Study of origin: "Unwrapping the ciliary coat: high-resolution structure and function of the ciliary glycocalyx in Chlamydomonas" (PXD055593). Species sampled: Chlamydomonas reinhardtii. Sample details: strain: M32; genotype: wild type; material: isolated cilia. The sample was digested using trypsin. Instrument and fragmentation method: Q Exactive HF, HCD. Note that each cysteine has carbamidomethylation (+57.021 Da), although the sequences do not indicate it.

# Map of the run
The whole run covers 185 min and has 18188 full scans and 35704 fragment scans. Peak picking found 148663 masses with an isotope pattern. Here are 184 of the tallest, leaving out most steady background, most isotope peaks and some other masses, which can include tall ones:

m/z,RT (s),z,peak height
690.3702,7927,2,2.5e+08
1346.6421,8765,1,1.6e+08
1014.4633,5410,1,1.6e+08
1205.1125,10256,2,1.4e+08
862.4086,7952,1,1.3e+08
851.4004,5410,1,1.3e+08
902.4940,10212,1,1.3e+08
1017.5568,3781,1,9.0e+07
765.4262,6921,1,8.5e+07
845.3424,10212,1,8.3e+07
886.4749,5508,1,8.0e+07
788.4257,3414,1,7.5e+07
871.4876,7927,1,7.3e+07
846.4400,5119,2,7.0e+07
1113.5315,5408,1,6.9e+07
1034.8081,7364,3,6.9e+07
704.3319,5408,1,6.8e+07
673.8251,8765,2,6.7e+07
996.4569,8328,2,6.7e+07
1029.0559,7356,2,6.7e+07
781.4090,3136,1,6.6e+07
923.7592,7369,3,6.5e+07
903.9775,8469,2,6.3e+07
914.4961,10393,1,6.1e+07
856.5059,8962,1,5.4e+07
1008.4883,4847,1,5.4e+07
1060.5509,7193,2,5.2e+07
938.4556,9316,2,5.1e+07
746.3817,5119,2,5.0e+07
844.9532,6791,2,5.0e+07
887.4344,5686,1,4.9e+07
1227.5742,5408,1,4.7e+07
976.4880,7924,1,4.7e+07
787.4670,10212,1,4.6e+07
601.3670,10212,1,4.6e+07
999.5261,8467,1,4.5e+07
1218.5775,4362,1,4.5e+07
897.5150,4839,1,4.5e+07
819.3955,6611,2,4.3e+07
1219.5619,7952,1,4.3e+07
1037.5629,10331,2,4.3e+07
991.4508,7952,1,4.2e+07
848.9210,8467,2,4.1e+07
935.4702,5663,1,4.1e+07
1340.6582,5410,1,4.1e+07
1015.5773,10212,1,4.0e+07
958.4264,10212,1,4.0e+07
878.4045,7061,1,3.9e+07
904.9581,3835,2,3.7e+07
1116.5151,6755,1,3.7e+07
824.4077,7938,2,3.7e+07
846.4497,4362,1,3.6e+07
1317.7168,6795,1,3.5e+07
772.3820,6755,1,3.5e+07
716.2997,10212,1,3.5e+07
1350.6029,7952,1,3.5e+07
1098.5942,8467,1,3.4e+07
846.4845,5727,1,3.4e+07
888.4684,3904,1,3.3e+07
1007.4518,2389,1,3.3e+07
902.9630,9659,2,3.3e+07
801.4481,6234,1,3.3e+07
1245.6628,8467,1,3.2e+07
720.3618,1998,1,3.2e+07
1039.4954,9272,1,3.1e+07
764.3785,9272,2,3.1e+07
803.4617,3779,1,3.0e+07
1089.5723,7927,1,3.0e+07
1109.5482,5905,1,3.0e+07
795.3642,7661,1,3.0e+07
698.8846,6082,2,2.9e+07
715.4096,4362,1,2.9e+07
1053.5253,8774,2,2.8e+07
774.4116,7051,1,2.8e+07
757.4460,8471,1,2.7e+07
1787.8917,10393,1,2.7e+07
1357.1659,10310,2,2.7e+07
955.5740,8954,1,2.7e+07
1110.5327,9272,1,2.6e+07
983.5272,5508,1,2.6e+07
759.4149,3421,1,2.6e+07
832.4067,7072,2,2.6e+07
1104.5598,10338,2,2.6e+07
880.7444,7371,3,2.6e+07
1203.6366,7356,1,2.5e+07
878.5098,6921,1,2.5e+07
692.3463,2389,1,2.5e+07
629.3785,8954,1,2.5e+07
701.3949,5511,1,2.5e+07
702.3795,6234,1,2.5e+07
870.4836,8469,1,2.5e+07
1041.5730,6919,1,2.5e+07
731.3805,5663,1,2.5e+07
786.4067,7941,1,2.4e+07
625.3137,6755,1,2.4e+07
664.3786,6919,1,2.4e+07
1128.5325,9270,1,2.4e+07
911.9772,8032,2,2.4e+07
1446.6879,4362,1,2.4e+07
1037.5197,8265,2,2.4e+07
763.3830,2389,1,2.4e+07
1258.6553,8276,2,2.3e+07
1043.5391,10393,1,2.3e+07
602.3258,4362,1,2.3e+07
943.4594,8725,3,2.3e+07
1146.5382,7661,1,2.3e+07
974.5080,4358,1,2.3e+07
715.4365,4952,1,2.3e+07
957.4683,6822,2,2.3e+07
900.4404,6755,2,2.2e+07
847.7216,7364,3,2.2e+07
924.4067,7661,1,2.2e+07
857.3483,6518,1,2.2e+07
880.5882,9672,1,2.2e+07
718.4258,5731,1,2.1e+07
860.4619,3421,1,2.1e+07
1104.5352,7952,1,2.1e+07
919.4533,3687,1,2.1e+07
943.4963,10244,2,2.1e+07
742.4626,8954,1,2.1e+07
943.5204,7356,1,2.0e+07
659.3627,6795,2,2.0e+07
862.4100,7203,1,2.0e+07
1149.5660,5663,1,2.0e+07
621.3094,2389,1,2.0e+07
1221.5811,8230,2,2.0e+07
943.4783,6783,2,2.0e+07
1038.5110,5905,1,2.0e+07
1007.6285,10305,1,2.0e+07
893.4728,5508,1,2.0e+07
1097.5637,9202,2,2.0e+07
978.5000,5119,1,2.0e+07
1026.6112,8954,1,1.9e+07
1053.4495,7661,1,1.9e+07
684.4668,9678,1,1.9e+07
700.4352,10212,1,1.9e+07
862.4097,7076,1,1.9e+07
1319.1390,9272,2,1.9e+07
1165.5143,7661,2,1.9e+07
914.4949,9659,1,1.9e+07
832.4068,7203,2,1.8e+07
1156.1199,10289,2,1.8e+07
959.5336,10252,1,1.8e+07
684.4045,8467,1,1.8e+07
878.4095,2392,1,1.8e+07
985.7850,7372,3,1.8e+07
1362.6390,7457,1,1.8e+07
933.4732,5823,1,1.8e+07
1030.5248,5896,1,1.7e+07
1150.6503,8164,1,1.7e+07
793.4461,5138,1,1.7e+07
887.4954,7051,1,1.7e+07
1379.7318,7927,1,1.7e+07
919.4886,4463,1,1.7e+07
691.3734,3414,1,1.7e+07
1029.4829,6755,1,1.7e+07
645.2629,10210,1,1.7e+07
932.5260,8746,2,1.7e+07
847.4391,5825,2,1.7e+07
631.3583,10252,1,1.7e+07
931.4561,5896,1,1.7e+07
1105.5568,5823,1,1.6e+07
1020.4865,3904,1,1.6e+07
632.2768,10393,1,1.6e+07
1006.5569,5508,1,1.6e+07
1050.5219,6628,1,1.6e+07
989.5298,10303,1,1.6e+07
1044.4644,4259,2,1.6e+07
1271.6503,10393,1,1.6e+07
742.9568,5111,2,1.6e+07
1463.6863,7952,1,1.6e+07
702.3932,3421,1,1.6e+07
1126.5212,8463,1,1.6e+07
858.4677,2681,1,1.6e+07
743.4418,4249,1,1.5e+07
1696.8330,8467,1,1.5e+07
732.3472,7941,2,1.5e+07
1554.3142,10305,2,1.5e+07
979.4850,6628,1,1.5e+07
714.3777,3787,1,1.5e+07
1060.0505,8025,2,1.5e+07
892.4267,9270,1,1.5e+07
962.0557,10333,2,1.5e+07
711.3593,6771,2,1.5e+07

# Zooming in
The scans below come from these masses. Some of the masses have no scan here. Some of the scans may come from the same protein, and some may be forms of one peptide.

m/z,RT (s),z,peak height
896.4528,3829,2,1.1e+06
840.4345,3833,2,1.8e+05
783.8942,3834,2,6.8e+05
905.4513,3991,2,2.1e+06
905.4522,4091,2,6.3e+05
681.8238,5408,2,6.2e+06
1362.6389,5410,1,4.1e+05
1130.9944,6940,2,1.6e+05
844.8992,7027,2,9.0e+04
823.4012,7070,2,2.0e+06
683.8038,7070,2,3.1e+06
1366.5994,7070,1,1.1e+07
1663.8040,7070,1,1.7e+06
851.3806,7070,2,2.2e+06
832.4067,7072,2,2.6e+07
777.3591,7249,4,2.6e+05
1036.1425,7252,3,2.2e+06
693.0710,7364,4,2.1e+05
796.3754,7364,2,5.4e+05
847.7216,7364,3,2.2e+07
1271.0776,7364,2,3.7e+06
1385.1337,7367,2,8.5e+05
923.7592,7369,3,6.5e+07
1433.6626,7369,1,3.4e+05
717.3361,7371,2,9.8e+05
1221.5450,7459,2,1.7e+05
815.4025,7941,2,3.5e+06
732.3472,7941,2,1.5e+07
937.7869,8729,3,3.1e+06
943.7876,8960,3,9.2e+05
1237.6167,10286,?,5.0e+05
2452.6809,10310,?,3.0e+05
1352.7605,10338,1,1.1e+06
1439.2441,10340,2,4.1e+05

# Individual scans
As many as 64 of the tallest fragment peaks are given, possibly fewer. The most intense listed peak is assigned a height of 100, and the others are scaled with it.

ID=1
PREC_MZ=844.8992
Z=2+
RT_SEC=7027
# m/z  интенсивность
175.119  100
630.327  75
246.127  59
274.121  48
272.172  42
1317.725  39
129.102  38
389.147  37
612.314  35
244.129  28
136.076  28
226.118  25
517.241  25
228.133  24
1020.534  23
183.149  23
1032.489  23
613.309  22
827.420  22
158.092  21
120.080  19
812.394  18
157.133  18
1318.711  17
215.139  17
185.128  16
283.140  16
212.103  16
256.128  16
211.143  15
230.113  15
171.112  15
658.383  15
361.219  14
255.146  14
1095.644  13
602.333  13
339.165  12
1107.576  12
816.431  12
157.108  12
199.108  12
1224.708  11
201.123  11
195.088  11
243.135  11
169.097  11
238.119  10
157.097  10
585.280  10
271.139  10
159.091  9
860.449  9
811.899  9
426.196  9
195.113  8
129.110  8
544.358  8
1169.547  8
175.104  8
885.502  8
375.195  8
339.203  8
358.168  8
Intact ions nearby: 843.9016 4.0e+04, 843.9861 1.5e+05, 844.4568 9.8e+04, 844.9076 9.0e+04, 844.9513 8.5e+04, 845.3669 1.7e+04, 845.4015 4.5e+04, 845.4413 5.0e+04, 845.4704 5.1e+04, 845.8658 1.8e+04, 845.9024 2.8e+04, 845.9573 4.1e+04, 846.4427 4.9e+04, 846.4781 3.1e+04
Proposed sequence: PTGTYHGDSDLQLER (near certain)
Source protein: Tubulin beta-1/beta-2 chain (TUBB1, P04690)
Fragment matches: 136.08 = imm. Y, 157.11 = y1-H2O, 158.09 = y1-NH3, 171.11 = a2, 175.12 = y1, 199.11 = b2, 228.13 = a3, 238.12 = b3-H2O, 256.13 = b3, 339.17 = b4-H2O, 585.28 = y10(2+), 658.38 = y5, 860.45 = y7, 1032.49 = y9, 1169.55 = y10

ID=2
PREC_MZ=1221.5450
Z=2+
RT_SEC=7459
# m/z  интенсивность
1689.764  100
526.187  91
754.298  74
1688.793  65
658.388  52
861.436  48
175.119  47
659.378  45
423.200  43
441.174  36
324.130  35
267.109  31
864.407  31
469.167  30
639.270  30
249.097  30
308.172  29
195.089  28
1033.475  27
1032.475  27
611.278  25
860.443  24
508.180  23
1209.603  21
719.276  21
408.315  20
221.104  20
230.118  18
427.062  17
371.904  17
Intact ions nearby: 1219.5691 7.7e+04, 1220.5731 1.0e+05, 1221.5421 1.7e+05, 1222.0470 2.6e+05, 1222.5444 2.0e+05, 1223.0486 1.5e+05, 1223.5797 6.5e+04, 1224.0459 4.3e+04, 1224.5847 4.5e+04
Against scan 1, this peptide measures about 753.29 Da heavier. Recurring here: that scan's y1, y5 and y7.
Proposed sequence: SDEHGIDPTGTYHGDSDLQLER (very likely)
Source protein: Tubulin beta-1/beta-2 chain (TUBB1, P04690)
Fragment matches: 175.12 = y1, 249.10 = internal-EH-H2O, 267.11 = internal-EH, 308.17 = internal-HGI, 324.13 = internal-EHG, 423.20 = internal-HGID, 441.17 = a4, 469.17 = b4, 508.18 = b5-H2O, 526.19 = b5, 611.28 = a6, 639.27 = b6, 658.39 = y5, 754.30 = b7, 860.44 = y7, 1688.79 = y15

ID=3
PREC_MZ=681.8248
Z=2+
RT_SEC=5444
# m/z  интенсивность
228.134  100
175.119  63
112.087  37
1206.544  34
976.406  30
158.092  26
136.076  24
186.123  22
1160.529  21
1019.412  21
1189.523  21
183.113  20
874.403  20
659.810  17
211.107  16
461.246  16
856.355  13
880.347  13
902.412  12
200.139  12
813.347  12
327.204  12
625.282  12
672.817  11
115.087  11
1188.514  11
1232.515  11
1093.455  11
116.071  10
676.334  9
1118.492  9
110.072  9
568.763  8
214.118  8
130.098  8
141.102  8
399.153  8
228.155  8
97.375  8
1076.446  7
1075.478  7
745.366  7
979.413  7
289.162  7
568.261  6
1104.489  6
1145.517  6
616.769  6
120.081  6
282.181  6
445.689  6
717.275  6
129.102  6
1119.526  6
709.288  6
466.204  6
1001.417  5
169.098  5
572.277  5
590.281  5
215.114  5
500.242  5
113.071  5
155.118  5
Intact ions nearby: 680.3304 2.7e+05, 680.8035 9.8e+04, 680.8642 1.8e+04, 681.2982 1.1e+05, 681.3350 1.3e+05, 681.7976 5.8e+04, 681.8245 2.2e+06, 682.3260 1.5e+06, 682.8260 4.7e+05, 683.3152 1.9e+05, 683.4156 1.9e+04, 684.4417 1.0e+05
Proposed sequence: INVYFNEATGGR and a sodium ion in place of a proton (+21.982 Da), position not fixed by the fragments (very likely)
Source protein: Tubulin beta-1/beta-2 chain (TUBB1, P04690)
Fragment matches: 112.09 = imm. R-NH3, 120.08 = imm. F, 136.08 = imm. Y, 158.09 = y1-NH3, 175.12 = y1, 186.12 = internal-NV-CO, 200.14 = a2, 211.11 = b2-NH3, 214.12 = internal-NV, 215.11 = y2-NH3, 228.13 = b2, 289.16 = y3, 327.20 = b3, 461.25 = y5, 568.26 = y10(2+), 568.76 = y10(2+) 13C, 616.77 = y11-NH3(2+), 625.28 = y11(2+), 672.82 = prec-H2O(2+), 709.29 = y7-NH3, 856.36 = y8-NH3, 1019.41 = y9-NH3, 1118.49 = y10-NH3

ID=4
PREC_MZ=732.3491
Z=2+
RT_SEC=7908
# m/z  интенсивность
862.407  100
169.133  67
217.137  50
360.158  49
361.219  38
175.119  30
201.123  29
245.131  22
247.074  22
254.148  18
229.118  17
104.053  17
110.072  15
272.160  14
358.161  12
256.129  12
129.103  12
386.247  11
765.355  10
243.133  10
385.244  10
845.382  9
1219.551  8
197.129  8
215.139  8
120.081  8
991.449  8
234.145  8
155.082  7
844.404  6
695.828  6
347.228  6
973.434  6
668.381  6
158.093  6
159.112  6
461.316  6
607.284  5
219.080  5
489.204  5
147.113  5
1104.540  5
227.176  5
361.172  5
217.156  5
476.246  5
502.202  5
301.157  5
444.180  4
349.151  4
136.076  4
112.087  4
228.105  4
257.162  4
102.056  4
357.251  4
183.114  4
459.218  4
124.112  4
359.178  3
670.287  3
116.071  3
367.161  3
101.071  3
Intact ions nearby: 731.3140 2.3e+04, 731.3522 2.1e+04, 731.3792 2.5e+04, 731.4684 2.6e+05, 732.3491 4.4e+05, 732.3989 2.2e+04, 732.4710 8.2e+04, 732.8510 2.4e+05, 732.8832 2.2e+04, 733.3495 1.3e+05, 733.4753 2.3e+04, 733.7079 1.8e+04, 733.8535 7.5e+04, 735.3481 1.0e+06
Proposed sequence: LMDLEPGTMDSVR (near certain)
Source protein: Tubulin beta-1/beta-2 chain (TUBB1, P04690)
Fragment matches: 102.06 = imm. E, 104.05 = imm. M, 112.09 = imm. R-NH3, 155.08 = internal-PG, 158.09 = y1-NH3, 175.12 = y1, 201.12 = internal-DL-CO, 215.14 = internal-LE-CO, 217.14 = a2, 219.08 = internal-MD-CO, 229.12 = internal-DL, 243.13 = internal-LE, 245.13 = b2, 247.07 = internal-MD, 256.13 = internal-PGT, 257.16 = y2-NH3, 358.16 = internal-DLE, 360.16 = b3, 361.22 = y3, 459.22 = y4-NH3, 476.25 = y4, 489.20 = internal-MDLE, 607.28 = y5, 765.36 = y7, 844.40 = y8-H2O, 845.38 = y8-NH3, 862.41 = y8, 973.43 = y9-H2O, 991.45 = y9, 1104.54 = y10, 1219.55 = y11

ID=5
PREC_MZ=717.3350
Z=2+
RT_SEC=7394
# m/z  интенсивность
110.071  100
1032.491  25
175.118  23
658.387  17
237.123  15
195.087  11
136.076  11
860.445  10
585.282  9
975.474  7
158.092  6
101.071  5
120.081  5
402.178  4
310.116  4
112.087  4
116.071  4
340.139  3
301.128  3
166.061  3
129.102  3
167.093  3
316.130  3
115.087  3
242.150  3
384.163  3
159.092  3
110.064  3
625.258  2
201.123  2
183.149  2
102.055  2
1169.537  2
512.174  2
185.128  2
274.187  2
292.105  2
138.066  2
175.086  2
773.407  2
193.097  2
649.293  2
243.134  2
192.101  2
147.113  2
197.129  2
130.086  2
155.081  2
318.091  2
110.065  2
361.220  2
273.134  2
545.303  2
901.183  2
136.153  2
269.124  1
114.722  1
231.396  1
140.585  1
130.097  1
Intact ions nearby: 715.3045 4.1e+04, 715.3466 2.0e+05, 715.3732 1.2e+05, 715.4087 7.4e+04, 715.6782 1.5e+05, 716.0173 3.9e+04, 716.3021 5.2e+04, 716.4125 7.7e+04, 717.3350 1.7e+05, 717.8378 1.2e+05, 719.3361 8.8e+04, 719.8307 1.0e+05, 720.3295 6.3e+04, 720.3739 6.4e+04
Relative to scan 1, this peptide measures about 255.13 Da lighter. The peaks in common include scan 1's y1, y5, y7, y9, y10 and y10(2+).
Proposed sequence: TYHGDSDLQLER (near certain)
Source protein: Tubulin beta-1/beta-2 chain (TUBB1, P04690)
Fragment matches: 101.07 = imm. Q, 102.06 = imm. E, 110.07 = imm. H, 112.09 = imm. R-NH3, 136.08 = imm. Y, 158.09 = y1-NH3, 167.09 = internal-HG-CO, 175.12 = y1, 195.09 = internal-HG, 237.12 = a2, 242.15 = internal-LQ, 243.13 = internal-LE, 273.13 = internal-YH-CO, 301.13 = internal-YH, 310.12 = internal-HGD, 318.09 = internal-DSD, 384.16 = b3-H2O, 402.18 = b3, 545.30 = y4, 585.28 = y10(2+), 658.39 = y5, 773.41 = y6, 860.45 = y7, 975.47 = y8, 1032.49 = y9, 1169.54 = y10

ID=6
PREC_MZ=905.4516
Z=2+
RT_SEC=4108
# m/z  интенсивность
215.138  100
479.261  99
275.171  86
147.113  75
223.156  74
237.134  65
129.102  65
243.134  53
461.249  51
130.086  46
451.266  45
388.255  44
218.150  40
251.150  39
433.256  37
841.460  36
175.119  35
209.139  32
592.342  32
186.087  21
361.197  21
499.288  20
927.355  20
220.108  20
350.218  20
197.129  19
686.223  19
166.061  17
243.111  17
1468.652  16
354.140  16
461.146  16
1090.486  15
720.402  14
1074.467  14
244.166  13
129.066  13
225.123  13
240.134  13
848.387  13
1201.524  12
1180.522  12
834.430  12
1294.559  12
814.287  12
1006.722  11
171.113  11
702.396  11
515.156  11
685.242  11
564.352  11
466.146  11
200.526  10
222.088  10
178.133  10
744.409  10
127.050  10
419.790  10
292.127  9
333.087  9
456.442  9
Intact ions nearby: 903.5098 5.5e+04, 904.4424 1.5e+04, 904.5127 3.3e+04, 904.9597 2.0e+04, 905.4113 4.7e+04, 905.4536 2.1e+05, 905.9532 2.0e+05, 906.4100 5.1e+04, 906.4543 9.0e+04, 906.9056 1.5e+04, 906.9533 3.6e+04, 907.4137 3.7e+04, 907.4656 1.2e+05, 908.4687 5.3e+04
Proposed sequence: EIVHIQGGQCGN[Deamidated]QIGAK (toss-up) / EIVHIQGGQCGNQ[Deamidated]IGAK (long shot)
These differ only in where the modification sits.
Source protein: Tubulin beta-1/beta-2 chain (TUBB1, P04690)
Fragment matches, taking the likeliest candidate: 129.07 = internal-GA, 129.10 = y1-H2O, 130.09 = y1-NH3, 147.11 = y1, 171.11 = internal-IG, 186.09 = internal-QG, 209.14 = internal-VH-CO, 215.14 = a2, 218.15 = y2, 223.16 = internal-HI-CO, 225.12 = b2-H2O, 237.13 = internal-VH, 243.13 = b2, 251.15 = internal-HI, 275.17 = y3, 333.09 = internal-CGN[Deamidated], 350.22 = internal-IVH, 388.26 = y4, 451.27 = a4, 461.15 = internal-QCGN[Deamidated], 461.25 = b4-H2O, 479.26 = b4, 499.29 = y5-NH3, 564.35 = a5, 592.34 = b5, 702.40 = b6-H2O, 720.40 = b6, 848.39 = y8, 1090.49 = y11, 1201.52 = y12-NH3

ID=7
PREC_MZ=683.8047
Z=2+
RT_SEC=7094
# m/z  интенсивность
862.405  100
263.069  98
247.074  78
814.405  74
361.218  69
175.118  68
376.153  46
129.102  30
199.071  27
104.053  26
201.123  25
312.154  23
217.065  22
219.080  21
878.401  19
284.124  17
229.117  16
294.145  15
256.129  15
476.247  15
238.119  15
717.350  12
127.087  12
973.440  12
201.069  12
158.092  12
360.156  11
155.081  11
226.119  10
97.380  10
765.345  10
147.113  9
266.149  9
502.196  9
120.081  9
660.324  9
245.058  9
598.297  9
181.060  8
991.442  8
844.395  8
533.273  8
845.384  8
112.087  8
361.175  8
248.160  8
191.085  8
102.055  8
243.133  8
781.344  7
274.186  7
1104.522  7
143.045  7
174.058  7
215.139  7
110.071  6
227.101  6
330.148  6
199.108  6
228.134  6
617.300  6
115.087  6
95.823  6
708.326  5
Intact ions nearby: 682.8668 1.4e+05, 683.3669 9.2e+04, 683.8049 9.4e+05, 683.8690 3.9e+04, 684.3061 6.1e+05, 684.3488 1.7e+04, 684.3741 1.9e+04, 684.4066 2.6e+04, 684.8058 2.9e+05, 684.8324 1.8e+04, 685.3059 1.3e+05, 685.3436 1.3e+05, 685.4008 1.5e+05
Compared with scan 4, this peptide measures about 97.09 Da lighter. Shared peaks include that scan's y1, y3, y4, y7, y8, y9 and y10. Moved by the same mass: scan 4's b3 to 263.07 (b2 here).
Proposed sequence: M[Oxidation]DLEPGTMDSVR (near certain)
Source protein: Tubulin beta-1/beta-2 chain (TUBB1, P04690)
Fragment matches: 102.06 = imm. E, 104.05 = imm. M, 112.09 = imm. R-NH3, 127.09 = internal-PG-CO, 155.08 = internal-PG, 158.09 = y1-NH3, 175.12 = y1, 199.07 = b2-CH4SO, 199.11 = internal-EP-CO, 201.12 = internal-DL-CO, 215.14 = internal-LE-CO, 219.08 = internal-MD-CO, 227.10 = internal-EP, 229.12 = internal-DL, 238.12 = internal-PGT-H2O, 243.13 = internal-LE, 245.06 = b2-H2O, 247.07 = internal-MD, 256.13 = internal-PGT, 263.07 = b2, 274.19 = y2, 284.12 = internal-EPG, 312.15 = b3-CH4SO, 361.22 = y3, 376.15 = b3, 476.25 = y4, 502.20 = internal-PGTMD, 708.33 = y6, 765.35 = y7, 844.40 = y8-H2O, 845.38 = y8-NH3, 862.41 = y8, 973.44 = y9-H2O, 991.44 = y9, 1104.52 = y10

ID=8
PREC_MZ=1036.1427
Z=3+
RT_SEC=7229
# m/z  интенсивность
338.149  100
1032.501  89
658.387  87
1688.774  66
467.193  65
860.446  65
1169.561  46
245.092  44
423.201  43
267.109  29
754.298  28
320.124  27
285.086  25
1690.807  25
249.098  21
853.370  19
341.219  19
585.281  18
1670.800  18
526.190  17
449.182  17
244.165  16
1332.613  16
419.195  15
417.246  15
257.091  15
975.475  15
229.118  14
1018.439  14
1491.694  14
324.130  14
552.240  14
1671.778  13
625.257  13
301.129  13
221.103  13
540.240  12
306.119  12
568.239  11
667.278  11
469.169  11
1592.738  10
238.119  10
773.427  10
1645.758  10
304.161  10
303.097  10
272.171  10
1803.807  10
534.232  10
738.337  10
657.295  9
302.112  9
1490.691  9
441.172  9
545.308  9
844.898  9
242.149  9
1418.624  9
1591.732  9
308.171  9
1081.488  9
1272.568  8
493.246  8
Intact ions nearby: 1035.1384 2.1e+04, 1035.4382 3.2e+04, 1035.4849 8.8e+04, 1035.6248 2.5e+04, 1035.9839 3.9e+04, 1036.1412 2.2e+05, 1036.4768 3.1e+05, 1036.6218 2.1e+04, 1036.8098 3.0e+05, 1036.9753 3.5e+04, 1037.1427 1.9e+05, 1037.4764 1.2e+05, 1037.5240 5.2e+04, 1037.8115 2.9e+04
Relative to scan 2, this peptide measures about 664.33 Da heavier. Shared peaks include that scan's y5, y7 and y15. Moved by the same mass: that scan's b7 to 1418.62 (b12 here).
Proposed sequence: FW[Trp->Kynurenin]EVVSDEHGIDPTGTYHGDSDLQLER (very likely)
Source protein: Tubulin beta-1/beta-2 chain (TUBB1, P04690)
Fragment matches: 229.12 = internal-EV, 242.15 = internal-LQ, 249.10 = internal-EH-H2O, 267.11 = internal-EH, 301.13 = internal-YH, 302.11 = internal-W[Trp->Kynurenin]E-H2O, 304.16 = y2, 306.12 = internal-EHG-H2O, 308.17 = internal-HGI, 320.12 = internal-W[Trp->Kynurenin]E, 324.13 = internal-EHG, 338.15 = b2, 417.25 = y3, 419.20 = internal-W[Trp->Kynurenin]EV, 423.20 = internal-HGID, 449.18 = b3-H2O, 467.19 = b3, 469.17 = internal-SDEH, 545.31 = y4, 585.28 = y10(2+), 657.30 = internal-PTGTYH, 658.39 = y5, 844.90 = y15(2+), 860.45 = y7, 975.48 = y8, 1032.50 = y9, 1169.56 = y10, 1272.57 = b23-H2O(2+), 1332.61 = y11, 1418.62 = b12, 1490.69 = y13, 1491.69 = y13 13C, 1591.73 = y14, 1592.74 = y14 13C, 1671.78 = y15-NH3, 1688.77 = y15, 1803.81 = y16

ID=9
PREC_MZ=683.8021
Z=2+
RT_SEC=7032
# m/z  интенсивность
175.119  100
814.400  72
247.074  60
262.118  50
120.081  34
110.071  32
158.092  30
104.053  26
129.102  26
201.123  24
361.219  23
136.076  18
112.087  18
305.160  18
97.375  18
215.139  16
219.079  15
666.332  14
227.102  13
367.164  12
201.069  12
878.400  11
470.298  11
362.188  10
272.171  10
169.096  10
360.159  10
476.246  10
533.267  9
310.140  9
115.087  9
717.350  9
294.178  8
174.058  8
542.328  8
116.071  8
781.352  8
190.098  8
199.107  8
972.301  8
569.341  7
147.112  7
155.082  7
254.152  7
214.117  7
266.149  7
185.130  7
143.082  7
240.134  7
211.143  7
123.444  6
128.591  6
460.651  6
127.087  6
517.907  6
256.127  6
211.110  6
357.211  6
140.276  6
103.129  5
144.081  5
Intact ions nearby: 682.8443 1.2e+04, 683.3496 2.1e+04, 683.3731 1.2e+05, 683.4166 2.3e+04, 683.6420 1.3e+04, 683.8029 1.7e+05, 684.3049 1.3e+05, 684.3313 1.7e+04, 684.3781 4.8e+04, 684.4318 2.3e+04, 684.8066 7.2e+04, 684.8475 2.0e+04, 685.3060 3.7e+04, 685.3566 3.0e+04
Same precursor as scan 7. A modification may sit on another residue here, which would move the fragments between the two sites. The peaks in common include that scan's y1, y3 and y4.
Proposed sequence: MDLEPGTM[Oxidation]DSVR (near certain)
Source protein: Tubulin beta-1/beta-2 chain (TUBB1, P04690)
Fragment matches: 104.05 = imm. M, 112.09 = imm. R-NH3, 158.09 = y1-NH3, 175.12 = y1, 219.08 = a2, 247.07 = b2, 256.13 = internal-PGT, 360.16 = b3, 361.22 = y3, 476.25 = y4, 717.35 = y7-CH4SO, 781.35 = y7, 814.40 = y8-CH4SO, 878.40 = y8

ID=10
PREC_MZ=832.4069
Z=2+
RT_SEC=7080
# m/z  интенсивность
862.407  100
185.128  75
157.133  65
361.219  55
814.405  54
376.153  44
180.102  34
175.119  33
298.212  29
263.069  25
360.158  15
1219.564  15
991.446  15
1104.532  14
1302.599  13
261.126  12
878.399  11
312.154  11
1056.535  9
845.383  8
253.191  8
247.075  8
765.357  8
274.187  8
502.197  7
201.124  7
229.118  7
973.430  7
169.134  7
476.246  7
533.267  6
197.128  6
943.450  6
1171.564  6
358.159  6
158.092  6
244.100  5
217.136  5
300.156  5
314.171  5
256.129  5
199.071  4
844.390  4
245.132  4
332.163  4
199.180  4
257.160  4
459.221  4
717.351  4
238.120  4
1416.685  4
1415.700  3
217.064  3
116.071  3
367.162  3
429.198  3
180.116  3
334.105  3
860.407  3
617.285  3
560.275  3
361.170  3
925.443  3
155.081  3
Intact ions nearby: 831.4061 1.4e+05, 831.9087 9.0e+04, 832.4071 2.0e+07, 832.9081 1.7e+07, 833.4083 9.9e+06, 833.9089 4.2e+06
Relative to scan 7, the neutral mass is about 297.20 Da heavier. The two peak together, so the shorter may have broken off the longer in the ion source. Recurring here: that scan's y1, y2, y3, y4, y7, y8, y9 and y10. Moved by the same mass: scan 7's b2 to 560.28 (b5 here).
Proposed sequence: AILM[Oxidation]DLEPGTMDSVR (near certain)
Source protein: Tubulin beta-1/beta-2 chain (TUBB1, P04690)
Fragment matches: 155.08 = internal-PG, 157.13 = a2, 158.09 = y1-NH3, 175.12 = y1, 185.13 = b2, 201.12 = internal-DL-CO, 229.12 = internal-DL, 238.12 = internal-PGT-H2O, 247.08 = internal-MD, 256.13 = internal-PGT, 257.16 = y2-NH3, 261.13 = internal-LM[Oxidation], 263.07 = internal-M[Oxidation]D, 274.19 = y2, 298.21 = b3, 334.11 = internal-MDS, 358.16 = internal-DLE, 361.22 = y3, 376.15 = internal-LM[Oxidation]D, 459.22 = y4-NH3, 476.25 = y4, 502.20 = internal-PGTMD, 560.28 = b5, 765.36 = y7, 844.39 = y8-H2O, 845.38 = y8-NH3, 862.41 = y8, 991.45 = y9, 1104.53 = y10, 1219.56 = y11, 1302.60 = y12-CH4SO

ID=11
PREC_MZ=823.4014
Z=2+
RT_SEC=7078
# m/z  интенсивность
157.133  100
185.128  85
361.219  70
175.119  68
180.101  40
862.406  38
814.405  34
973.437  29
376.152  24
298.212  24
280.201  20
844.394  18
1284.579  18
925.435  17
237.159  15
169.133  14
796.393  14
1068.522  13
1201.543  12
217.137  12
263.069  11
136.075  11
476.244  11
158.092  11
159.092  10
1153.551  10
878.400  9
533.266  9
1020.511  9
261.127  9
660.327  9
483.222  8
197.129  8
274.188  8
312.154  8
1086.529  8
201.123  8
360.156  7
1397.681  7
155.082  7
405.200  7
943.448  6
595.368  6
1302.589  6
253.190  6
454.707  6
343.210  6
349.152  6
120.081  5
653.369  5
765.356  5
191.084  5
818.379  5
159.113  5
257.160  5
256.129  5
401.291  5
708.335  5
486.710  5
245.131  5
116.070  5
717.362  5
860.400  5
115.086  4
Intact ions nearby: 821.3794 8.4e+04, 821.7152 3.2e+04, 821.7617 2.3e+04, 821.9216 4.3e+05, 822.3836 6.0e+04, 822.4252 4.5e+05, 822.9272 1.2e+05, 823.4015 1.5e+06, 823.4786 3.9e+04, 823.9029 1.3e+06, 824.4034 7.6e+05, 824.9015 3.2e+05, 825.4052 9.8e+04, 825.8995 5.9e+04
Compared with scan 10, this peptide measures about 18.01 Da lighter. The peaks in common include scan 10's b2, b3, y1, y2, y3, y4, y7 and y8. Moved by the same mass: that scan's y9 to 973.44, y10 to 1086.53, y11 to 1201.54.
Proposed sequence: AILM[Oxidation]DLE[Dehydrated]PGTMDSVR (very likely)
Source protein: Tubulin beta-1/beta-2 chain (TUBB1, P04690)
Fragment matches: 155.08 = internal-PG, 157.13 = a2, 158.09 = y1-NH3, 175.12 = y1, 185.13 = b2, 256.13 = internal-PGT, 257.16 = y2-NH3, 261.13 = internal-LM[Oxidation], 263.07 = internal-M[Oxidation]D, 274.19 = y2, 280.20 = b3-H2O, 298.21 = b3, 343.21 = y3-H2O, 361.22 = y3, 376.15 = internal-LM[Oxidation]D, 476.24 = y4, 708.34 = y6, 765.36 = y7, 844.39 = y8-H2O, 862.41 = y8, 973.44 = y9, 1068.52 = y10-H2O, 1086.53 = y10, 1201.54 = y11, 1284.58 = y12-CH4SO

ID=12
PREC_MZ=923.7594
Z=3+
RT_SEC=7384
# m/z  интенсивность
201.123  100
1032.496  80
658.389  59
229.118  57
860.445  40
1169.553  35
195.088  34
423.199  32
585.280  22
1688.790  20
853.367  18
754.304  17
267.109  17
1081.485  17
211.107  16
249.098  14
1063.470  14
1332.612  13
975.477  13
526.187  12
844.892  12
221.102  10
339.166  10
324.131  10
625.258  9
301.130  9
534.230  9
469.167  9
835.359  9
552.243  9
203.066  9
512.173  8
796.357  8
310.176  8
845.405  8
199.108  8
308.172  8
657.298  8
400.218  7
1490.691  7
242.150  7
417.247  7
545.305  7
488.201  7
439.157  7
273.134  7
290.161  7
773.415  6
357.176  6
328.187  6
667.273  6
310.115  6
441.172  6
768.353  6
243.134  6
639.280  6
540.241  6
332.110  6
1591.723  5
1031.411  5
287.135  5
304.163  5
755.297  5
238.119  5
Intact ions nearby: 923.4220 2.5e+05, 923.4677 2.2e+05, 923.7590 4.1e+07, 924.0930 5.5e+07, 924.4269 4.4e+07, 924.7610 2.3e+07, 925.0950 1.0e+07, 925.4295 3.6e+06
Relative to scan 2, the neutral mass is about 327.18 Da heavier. The peaks in common include scan 2's y5, y7 and y15. Moved by the same mass: that scan's b4 to 796.36 (b7 here), b5 to 853.37 (b8 here), b7 to 1081.49 (b10 here).
Proposed sequence: EVVSDEHGIDPTGTYHGDSDLQLER (near certain)
Source protein: Tubulin beta-1/beta-2 chain (TUBB1, P04690)
Fragment matches: 195.09 = internal-HG, 199.11 = internal-PT, 201.12 = a2, 203.07 = internal-SD, 211.11 = b2-H2O, 229.12 = b2, 242.15 = internal-LQ, 243.13 = internal-LE, 249.10 = internal-EH-H2O, 267.11 = internal-EH, 273.13 = internal-YH-CO, 287.14 = y2-NH3, 301.13 = internal-YH, 304.16 = y2, 308.17 = internal-HGI, 310.12 = internal-HGD, 310.18 = b3-H2O, 324.13 = internal-EHG, 328.19 = b3, 332.11 = internal-SDE, 357.18 = internal-DLQ, 400.22 = y3-NH3, 417.25 = y3, 423.20 = internal-HGID, 439.16 = internal-DEHG, 469.17 = internal-SDEH, 545.31 = y4, 585.28 = y10(2+), 657.30 = internal-PTGTYH, 658.39 = y5, 768.35 = a7, 773.42 = y6, 796.36 = b7, 835.36 = b8-H2O, 844.89 = y15(2+), 853.37 = b8, 860.45 = y7, 975.48 = y8, 1032.50 = y9, 1063.47 = b10-H2O, 1081.49 = b10, 1169.55 = y10, 1332.61 = y11, 1490.69 = y13, 1591.72 = y14, 1688.79 = y15

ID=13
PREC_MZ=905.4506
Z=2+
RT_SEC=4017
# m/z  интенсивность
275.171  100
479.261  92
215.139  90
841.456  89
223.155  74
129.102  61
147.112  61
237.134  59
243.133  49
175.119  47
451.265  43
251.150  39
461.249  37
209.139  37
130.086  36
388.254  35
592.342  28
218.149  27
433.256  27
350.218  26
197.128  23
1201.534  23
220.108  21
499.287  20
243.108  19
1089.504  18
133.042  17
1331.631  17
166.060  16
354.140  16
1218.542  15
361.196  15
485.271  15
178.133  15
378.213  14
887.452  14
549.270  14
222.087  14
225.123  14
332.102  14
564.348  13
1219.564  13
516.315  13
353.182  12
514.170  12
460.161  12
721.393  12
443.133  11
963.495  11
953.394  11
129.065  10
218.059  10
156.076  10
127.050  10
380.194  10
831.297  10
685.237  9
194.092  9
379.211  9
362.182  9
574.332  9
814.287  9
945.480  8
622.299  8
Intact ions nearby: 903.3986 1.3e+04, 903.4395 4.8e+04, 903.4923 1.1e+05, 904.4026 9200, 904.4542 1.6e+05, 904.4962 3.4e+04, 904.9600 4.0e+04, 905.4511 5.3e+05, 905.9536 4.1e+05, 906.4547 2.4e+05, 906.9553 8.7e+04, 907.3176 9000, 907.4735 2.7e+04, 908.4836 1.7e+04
Proposed sequence: EIVHIQ[Deamidated]GGQCGNQIGAK (near certain)
Source protein: Tubulin beta-1/beta-2 chain (TUBB1, P04690)
Fragment matches: 129.07 = internal-GA, 129.10 = y1-H2O, 130.09 = y1-NH3, 133.04 = imm. C(cam), 147.11 = y1, 209.14 = internal-VH-CO, 215.14 = a2, 218.06 = internal-CG, 218.15 = y2, 223.16 = internal-HI-CO, 225.12 = b2-H2O, 237.13 = internal-VH, 243.11 = internal-NQ, 243.13 = b2, 251.15 = internal-HI, 275.17 = y3, 332.10 = internal-CGN, 350.22 = internal-IVH, 380.19 = internal-HIQ[Deamidated], 388.25 = y4, 451.27 = a4, 460.16 = internal-QCGN, 461.25 = b4-H2O, 479.26 = b4, 499.29 = y5-NH3, 516.32 = y5, 564.35 = a5, 574.33 = b5-H2O, 592.34 = b5, 721.39 = b6, 945.48 = b9-H2O, 963.50 = b9, 1089.50 = y11, 1201.53 = y12-NH3, 1218.54 = y12, 1331.63 = y13

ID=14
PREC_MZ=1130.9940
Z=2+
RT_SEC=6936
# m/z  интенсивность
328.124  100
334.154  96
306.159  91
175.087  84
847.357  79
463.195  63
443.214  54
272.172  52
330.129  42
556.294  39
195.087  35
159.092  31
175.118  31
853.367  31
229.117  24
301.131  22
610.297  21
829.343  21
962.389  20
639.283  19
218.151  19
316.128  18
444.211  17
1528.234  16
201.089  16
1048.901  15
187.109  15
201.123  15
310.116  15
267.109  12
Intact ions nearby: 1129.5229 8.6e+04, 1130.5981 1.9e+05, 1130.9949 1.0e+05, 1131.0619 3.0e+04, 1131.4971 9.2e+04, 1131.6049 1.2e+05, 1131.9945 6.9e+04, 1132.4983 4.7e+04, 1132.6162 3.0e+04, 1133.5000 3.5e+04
Proposed sequence: FWEVVSDEHGIDPTGTYHGD (very likely)
Source protein: Tubulin beta-1/beta-2 chain (TUBB1, P04690)
Fragment matches: 159.09 = imm. W, 187.11 = internal-VS, 195.09 = internal-HG, 201.12 = internal-EV-CO, 229.12 = internal-EV, 267.11 = internal-EH, 301.13 = internal-YH, 306.16 = a2, 310.12 = y3-H2O, 316.13 = internal-WE, 328.12 = y3, 334.15 = b2, 463.20 = b3, 829.34 = y8-H2O, 847.36 = y8, 962.39 = y9

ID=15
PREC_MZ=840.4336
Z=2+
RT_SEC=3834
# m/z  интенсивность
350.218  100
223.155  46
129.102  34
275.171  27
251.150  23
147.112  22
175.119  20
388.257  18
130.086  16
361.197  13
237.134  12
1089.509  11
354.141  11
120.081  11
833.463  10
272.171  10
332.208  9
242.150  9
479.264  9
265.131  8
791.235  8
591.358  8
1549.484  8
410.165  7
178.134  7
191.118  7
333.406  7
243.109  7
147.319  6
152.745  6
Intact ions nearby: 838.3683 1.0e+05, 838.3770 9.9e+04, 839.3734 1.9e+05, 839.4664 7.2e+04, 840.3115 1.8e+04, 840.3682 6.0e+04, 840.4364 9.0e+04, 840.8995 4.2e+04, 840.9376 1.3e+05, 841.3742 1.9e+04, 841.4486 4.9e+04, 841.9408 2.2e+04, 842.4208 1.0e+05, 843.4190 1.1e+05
Against scan 13, this peptide measures about 130.03 Da lighter. The peaks in common include scan 13's y1, y3, y4 and y11. Shifted by that mass: scan 13's b6 to 591.36 (b5 here), b9 to 833.46 (b8 here).
Proposed sequence: IVHIQGGQCGNQIGAK (very likely)
Source protein: Tubulin beta-1/beta-2 chain (TUBB1, P04690)
Fragment matches: 129.10 = y1-H2O, 130.09 = y1-NH3, 147.11 = y1, 223.16 = internal-HI-CO, 237.13 = internal-VH, 242.15 = internal-IQ, 243.11 = internal-NQ, 251.15 = internal-HI, 275.17 = y3, 332.21 = b3-H2O, 350.22 = b3, 388.26 = y4, 591.36 = b5, 833.46 = b8, 1089.51 = y11

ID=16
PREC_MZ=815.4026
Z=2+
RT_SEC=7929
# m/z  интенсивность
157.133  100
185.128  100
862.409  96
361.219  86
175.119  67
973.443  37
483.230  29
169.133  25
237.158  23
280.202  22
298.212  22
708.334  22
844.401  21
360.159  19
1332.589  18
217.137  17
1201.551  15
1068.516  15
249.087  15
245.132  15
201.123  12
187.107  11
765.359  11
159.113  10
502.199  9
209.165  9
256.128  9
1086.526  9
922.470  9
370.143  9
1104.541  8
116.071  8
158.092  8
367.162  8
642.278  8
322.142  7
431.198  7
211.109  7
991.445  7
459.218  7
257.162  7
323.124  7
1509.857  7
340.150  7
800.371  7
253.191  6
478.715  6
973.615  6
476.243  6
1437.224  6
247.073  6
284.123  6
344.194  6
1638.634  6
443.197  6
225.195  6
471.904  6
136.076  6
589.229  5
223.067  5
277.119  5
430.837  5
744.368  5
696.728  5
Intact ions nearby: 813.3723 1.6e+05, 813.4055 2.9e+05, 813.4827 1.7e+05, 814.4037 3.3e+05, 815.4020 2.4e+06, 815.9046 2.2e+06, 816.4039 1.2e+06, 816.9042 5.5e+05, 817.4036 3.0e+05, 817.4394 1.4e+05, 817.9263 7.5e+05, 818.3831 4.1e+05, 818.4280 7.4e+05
Proposed sequence: unassigned

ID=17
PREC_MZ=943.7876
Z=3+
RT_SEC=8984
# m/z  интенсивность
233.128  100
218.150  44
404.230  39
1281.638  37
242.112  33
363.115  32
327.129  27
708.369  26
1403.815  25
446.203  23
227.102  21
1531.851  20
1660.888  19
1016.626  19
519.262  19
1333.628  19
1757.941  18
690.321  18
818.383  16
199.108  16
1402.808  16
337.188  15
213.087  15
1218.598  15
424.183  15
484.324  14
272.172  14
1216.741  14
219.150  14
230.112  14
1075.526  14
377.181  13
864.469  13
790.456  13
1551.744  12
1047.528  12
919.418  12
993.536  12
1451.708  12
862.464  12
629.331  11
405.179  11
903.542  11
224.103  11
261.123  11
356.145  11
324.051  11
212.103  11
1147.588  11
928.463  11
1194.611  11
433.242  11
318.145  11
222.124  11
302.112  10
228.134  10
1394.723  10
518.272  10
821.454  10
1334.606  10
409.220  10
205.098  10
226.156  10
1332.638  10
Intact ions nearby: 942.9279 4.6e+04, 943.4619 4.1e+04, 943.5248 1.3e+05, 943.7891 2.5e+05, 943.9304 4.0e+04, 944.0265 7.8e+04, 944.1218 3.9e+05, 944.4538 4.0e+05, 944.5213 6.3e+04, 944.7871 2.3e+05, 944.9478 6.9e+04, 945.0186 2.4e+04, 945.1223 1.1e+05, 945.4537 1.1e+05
Proposed sequence: SGPYGQIFRPDNFVFGQTGAGNN[Deamidated]WAK (toss-up) / SGPYGQIFRPDNFVFGQTGAGN[Deamidated]NWAK (toss-up)
These differ only in where the modification sits.
Source protein: Tubulin beta-1/beta-2 chain (TUBB1, P04690)
Fragment matches, taking the likeliest candidate: 212.10 = internal-TGA-H2O, 218.15 = y2, 224.10 = b3-H2O, 230.11 = internal-TGA, 242.11 = b3, 318.15 = internal-GPY, 327.13 = internal-PDN, 377.18 = a4, 404.23 = y3, 405.18 = b4, 446.20 = internal-PYGQ, 519.26 = y4, 690.32 = y6, 818.38 = y8, 919.42 = y9, 1218.60 = b11, 1332.64 = b12, 1333.63 = y13-NH3

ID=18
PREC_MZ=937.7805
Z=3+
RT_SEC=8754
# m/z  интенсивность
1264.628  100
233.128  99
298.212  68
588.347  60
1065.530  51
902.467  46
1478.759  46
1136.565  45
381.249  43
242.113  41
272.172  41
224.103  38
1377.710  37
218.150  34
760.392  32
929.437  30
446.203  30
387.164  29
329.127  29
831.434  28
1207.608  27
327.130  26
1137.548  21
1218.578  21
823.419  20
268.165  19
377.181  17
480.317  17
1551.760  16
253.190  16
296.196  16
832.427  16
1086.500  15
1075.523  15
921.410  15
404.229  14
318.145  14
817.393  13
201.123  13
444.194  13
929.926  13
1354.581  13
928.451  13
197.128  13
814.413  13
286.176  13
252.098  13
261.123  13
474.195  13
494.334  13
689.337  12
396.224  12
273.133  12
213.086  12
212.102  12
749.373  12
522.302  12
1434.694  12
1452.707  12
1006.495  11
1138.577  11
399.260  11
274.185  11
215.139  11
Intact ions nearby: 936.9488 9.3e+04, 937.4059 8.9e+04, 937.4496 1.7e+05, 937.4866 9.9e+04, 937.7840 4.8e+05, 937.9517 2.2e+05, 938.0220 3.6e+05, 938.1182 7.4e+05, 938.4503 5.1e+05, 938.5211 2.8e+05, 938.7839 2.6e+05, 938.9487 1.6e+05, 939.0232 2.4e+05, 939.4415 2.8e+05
Proposed sequence: no reliable match

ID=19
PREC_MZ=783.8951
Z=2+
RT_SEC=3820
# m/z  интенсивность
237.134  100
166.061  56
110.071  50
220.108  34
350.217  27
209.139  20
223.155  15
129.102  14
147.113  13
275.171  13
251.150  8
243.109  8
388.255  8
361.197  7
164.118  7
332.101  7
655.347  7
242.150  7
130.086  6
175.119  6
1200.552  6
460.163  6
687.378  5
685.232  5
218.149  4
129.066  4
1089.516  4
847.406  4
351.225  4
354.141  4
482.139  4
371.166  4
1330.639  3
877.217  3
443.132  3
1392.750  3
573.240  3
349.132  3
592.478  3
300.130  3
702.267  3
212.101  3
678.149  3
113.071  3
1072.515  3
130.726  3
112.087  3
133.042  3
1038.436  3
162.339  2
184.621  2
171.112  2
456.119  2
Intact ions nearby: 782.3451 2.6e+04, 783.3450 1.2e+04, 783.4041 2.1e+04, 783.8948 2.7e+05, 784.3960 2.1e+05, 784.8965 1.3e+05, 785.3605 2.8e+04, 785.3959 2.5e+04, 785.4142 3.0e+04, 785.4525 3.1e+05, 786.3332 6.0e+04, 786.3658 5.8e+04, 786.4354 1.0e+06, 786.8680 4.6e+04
Against scan 15, this peptide measures about 113.08 Da lighter. The two peak together, so the shorter may have broken off the longer in the ion source. Recurring here: that scan's y1, y3, y4 and y11. Shifted by that mass: scan 15's b3 to 237.13 (b2 here).
Proposed sequence: VHIQGGQCGNQIGAK (near certain)
Source protein: Tubulin beta-1/beta-2 chain (TUBB1, P04690)
Fragment matches: 110.07 = imm. H, 129.07 = internal-GA, 129.10 = y1-H2O, 130.09 = y1-NH3, 133.04 = imm. C(cam), 147.11 = y1, 171.11 = internal-IG, 209.14 = a2, 218.15 = y2, 223.16 = internal-HI-CO, 237.13 = b2, 242.15 = internal-IQ, 243.11 = internal-NQ, 251.15 = internal-HI, 275.17 = y3, 300.13 = internal-GNQ, 332.10 = internal-CGN, 350.22 = b3, 371.17 = internal-QGGQ, 388.26 = y4, 460.16 = internal-QCGN, 687.38 = y7, 847.41 = y8, 1089.52 = y11, 1200.55 = y12-NH3, 1330.64 = y13

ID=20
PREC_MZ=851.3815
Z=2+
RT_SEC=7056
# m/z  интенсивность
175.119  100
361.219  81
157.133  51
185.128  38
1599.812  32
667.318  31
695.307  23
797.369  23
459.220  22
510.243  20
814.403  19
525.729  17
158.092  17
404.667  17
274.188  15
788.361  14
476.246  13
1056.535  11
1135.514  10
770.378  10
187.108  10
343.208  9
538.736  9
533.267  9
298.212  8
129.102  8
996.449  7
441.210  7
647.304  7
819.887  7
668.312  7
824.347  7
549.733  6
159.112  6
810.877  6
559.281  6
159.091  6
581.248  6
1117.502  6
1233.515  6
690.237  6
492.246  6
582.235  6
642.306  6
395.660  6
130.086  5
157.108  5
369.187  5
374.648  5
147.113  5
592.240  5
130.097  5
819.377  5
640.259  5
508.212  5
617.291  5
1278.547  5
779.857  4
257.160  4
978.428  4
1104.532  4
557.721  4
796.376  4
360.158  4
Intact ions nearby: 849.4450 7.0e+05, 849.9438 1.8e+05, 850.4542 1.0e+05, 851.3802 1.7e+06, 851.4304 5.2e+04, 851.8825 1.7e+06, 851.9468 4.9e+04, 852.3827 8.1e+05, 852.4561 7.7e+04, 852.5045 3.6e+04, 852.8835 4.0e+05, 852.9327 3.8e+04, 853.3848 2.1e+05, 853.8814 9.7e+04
Relative to scan 10, this peptide measures about 37.95 Da heavier. Shared peaks include that scan's b2, b3, y1, y2, y3 and y4.
Proposed sequence: AILMDLEPGTM[Oxidation]DSVR plus a calcium ion in place of two protons (+37.947 Da), site not determined (likely) / AILM[Oxidation]DLEPGTMDSVR and a calcium ion in place of two protons (+37.947 Da), position not fixed by the fragments (long shot)
These differ only in where the modification sits.
Source protein: Tubulin beta-1/beta-2 chain (TUBB1, P04690)
Fragment matches, taking the likeliest candidate: 157.11 = y1-H2O, 157.13 = a2, 158.09 = y1-NH3, 159.11 = internal-SV-CO, 175.12 = y1, 185.13 = b2, 187.11 = internal-SV, 257.16 = y2-NH3, 274.19 = y2, 298.21 = b3, 343.21 = y3-H2O, 361.22 = y3, 459.22 = y4-NH3, 476.25 = y4, 559.28 = y5-CH4SO, 667.32 = a6, 695.31 = b6, 814.40 = y8-CH4SO, 819.38 = prec-CH4SO(2+), 824.35 = b7, 978.43 = b9, 1056.54 = y10-CH4SO

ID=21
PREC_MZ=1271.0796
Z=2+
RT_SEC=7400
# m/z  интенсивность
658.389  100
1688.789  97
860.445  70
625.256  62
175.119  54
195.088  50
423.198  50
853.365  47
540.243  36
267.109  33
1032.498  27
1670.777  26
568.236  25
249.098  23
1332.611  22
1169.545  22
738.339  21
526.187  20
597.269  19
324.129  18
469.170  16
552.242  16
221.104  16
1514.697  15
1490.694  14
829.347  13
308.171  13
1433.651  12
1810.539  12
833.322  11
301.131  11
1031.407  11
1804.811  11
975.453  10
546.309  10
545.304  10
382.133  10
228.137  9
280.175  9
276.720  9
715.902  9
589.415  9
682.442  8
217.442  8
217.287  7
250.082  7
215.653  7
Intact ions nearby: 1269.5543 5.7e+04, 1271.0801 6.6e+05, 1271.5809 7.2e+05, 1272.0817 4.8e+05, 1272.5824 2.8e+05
Compared with scan 2, the neutral mass is about 99.07 Da heavier. Recurring here: scan 2's y1, y5, y7 and y15. Shifted by that mass: scan 2's b4 to 568.24 (b5 here), b5 to 625.26 (b6 here), b6 to 738.34 (b7 here), b7 to 853.37 (b8 here).
Proposed sequence: VSDEHGIDPTGTYHGDSDLQLER (near certain)
Source protein: Tubulin beta-1/beta-2 chain (TUBB1, P04690)
Fragment matches: 175.12 = y1, 195.09 = internal-HG, 249.10 = internal-EH-H2O, 267.11 = internal-EH, 301.13 = internal-YH, 308.17 = internal-HGI, 324.13 = internal-EHG, 382.13 = internal-DEH, 423.20 = internal-HGID, 469.17 = internal-SDEH, 540.24 = a5, 545.30 = y4, 568.24 = b5, 625.26 = b6, 658.39 = y5, 738.34 = b7, 853.37 = b8, 860.45 = y7, 1032.50 = y9, 1169.55 = y10, 1332.61 = y11, 1433.65 = y12, 1490.69 = y13, 1670.78 = y15-H2O, 1688.79 = y15

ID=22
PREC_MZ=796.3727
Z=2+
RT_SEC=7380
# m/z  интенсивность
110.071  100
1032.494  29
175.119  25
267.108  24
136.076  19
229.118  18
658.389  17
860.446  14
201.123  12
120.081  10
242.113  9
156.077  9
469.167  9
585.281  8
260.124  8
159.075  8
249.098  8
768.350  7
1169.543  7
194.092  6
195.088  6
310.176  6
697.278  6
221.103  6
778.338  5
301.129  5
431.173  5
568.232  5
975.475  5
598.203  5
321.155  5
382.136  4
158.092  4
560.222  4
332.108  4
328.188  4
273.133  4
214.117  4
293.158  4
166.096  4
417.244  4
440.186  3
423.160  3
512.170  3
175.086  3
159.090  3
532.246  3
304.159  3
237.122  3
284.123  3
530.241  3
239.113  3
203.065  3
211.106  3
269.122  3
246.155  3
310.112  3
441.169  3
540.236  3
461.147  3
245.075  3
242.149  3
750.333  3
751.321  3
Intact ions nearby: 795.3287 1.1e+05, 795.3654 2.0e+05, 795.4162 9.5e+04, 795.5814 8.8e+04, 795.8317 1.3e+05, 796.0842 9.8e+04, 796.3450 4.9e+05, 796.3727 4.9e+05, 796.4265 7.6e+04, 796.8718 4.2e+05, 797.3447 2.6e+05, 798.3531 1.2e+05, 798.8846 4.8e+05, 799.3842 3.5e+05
Compared with scan 1, this peptide measures about 97.05 Da lighter. The peaks in common include that scan's y1, y5, y7, y9, y10 and y10(2+). Shifted by that mass: scan 1's b3 to 159.08 (b2 here).
Proposed sequence: TGTYHGDSDLQLER (near certain)
Source protein: Tubulin beta-1/beta-2 chain (TUBB1, P04690)
Fragment matches: 110.07 = imm. H, 136.08 = imm. Y, 158.09 = y1-NH3, 159.08 = b2, 175.12 = y1, 195.09 = internal-HG, 201.12 = internal-DL-CO, 203.07 = internal-DS, 229.12 = internal-DL, 242.11 = b3-H2O, 242.15 = internal-LQ, 260.12 = b3, 273.13 = internal-YH-CO, 301.13 = internal-YH, 304.16 = y2, 310.11 = internal-HGD, 417.24 = y3, 585.28 = y10(2+), 658.39 = y5, 860.45 = y7, 975.48 = y8, 1032.49 = y9, 1169.54 = y10

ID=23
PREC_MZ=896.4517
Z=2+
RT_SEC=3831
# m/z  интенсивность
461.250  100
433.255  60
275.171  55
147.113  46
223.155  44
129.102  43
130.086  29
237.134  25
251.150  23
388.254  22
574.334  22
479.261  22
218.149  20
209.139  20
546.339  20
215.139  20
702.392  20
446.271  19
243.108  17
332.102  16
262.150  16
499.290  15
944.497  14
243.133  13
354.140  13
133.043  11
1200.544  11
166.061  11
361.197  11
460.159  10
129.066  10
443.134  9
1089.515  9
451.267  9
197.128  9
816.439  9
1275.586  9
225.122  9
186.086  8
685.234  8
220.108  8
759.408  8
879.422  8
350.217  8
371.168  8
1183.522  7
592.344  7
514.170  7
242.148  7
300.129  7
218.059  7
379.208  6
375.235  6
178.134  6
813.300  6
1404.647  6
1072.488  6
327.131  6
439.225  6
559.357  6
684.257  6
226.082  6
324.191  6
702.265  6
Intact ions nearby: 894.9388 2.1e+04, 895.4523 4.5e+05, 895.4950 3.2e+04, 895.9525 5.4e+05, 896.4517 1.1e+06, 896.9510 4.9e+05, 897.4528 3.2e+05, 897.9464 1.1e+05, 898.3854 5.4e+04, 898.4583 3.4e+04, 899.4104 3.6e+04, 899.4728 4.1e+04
Compared with scan 13, the neutral mass is about 18.00 Da lighter. Recurring here: that scan's b2, b4, b5, y1, y2, y3 and y4. Shifted by that mass: scan 13's y12 to 1200.54.
Proposed sequence: EIVHIQGGQCGNQ[Ammonia-loss]IGAK (toss-up) / EIVHIQGGQCGN[Ammonia-loss]QIGAK (long shot)
These differ only in where the modification sits.
Source protein: Tubulin beta-1/beta-2 chain (TUBB1, P04690), if the peptide is right
Fragment matches, taking the likeliest candidate: 129.07 = internal-GA, 129.10 = y1-H2O, 130.09 = y1-NH3, 133.04 = imm. C(cam), 147.11 = y1, 186.09 = internal-QG, 209.14 = internal-VH-CO, 215.14 = a2, 218.06 = internal-CG, 218.15 = y2, 223.16 = internal-HI-CO, 225.12 = b2-H2O, 226.08 = internal-NQ[Ammonia-loss], 237.13 = internal-VH, 242.15 = internal-IQ, 243.11 = internal-QGG, 243.13 = b2, 251.15 = internal-HI, 275.17 = y3, 324.19 = b3-H2O, 332.10 = internal-CGN, 350.22 = internal-IVH, 371.17 = internal-QGGQ, 379.21 = internal-HIQ, 388.25 = y4, 443.13 = internal-CGNQ[Ammonia-loss], 451.27 = a4, 460.16 = internal-QCGN, 461.25 = b4-H2O, 479.26 = b4, 499.29 = y5, 574.33 = b5-H2O, 592.34 = b5, 702.39 = b6-H2O, 759.41 = b7-H2O, 816.44 = b8-H2O, 944.50 = b9-H2O, 1072.49 = y11, 1183.52 = y12-NH3, 1200.54 = y12, 1275.59 = b12-H2O

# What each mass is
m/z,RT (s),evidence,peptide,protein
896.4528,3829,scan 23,EIVHIQGGQCGNQ[Ammonia-loss]IGAK (uncertain),"TUBB1, if the peptide is right"
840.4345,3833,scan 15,IVHIQGGQCGNQIGAK,TUBB1
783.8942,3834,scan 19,VHIQGGQCGNQIGAK,TUBB1
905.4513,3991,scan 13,EIVHIQ[Deamidated]GGQCGNQIGAK,TUBB1
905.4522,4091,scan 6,EIVHIQGGQCGN[Deamidated]QIGAK (site uncertain),TUBB1
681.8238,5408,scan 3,INVYFNEATGGR with a sodium ion in place of a proton (+21.982 Da); the site is not settled,TUBB1
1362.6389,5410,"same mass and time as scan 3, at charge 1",INVYFNEATGGR with a sodium ion in place of a proton (+21.982 Da); the site is not settled,TUBB1
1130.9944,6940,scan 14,FWEVVSDEHGIDPTGTYHGD,TUBB1
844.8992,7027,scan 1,PTGTYHGDSDLQLER,TUBB1
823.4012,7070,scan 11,AILM[Oxidation]DLE[Dehydrated]PGTMDSVR,TUBB1
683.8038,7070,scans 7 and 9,M[Oxidation]DLEPGTMDSVR,TUBB1
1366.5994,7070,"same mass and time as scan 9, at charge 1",MDLEPGTM[Oxidation]DSVR,TUBB1
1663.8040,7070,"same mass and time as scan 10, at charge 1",AILM[Oxidation]DLEPGTMDSVR,TUBB1
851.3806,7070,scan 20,"AILMDLEPGTM[Oxidation]DSVR plus a calcium ion in place of two protons (+37.947 Da), site not determined (site uncertain)",TUBB1
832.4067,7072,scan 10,AILM[Oxidation]DLEPGTMDSVR,TUBB1
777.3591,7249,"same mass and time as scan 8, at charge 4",FW[Trp->Kynurenin]EVVSDEHGIDPTGTYHGDSDLQLER,TUBB1
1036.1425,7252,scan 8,FW[Trp->Kynurenin]EVVSDEHGIDPTGTYHGDSDLQLER,TUBB1
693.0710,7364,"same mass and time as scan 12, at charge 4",EVVSDEHGIDPTGTYHGDSDLQLER,TUBB1
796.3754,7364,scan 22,TGTYHGDSDLQLER,TUBB1
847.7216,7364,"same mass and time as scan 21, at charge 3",VSDEHGIDPTGTYHGDSDLQLER,TUBB1
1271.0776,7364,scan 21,VSDEHGIDPTGTYHGDSDLQLER,TUBB1
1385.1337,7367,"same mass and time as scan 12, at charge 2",EVVSDEHGIDPTGTYHGDSDLQLER,TUBB1
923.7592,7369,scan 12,EVVSDEHGIDPTGTYHGDSDLQLER,TUBB1
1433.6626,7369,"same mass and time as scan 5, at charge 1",TYHGDSDLQLER,TUBB1
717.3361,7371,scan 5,TYHGDSDLQLER,TUBB1
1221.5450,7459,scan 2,SDEHGIDPTGTYHGDSDLQLER,TUBB1
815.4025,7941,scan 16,unlabelled,-
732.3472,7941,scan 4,LMDLEPGTMDSVR,TUBB1
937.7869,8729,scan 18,unlabelled,-
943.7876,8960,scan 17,SGPYGQIFRPDNFVFGQTGAGNN[Deamidated]WAK (site uncertain),TUBB1
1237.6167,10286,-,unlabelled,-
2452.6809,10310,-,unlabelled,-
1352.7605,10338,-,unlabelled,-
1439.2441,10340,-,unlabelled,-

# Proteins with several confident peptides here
- Scans 1, 2, 3, 4, 5, 6, 7, 8, 9, 10, 11, 12, 13, 14, 15, 17, 19, 20, 21 and 22: 16 peptides of Tubulin beta-1/beta-2 chain (TUBB1, P04690). These scans cover residues 3-58 and 63-103 of its 443 residues. Scan 23 may belong here too.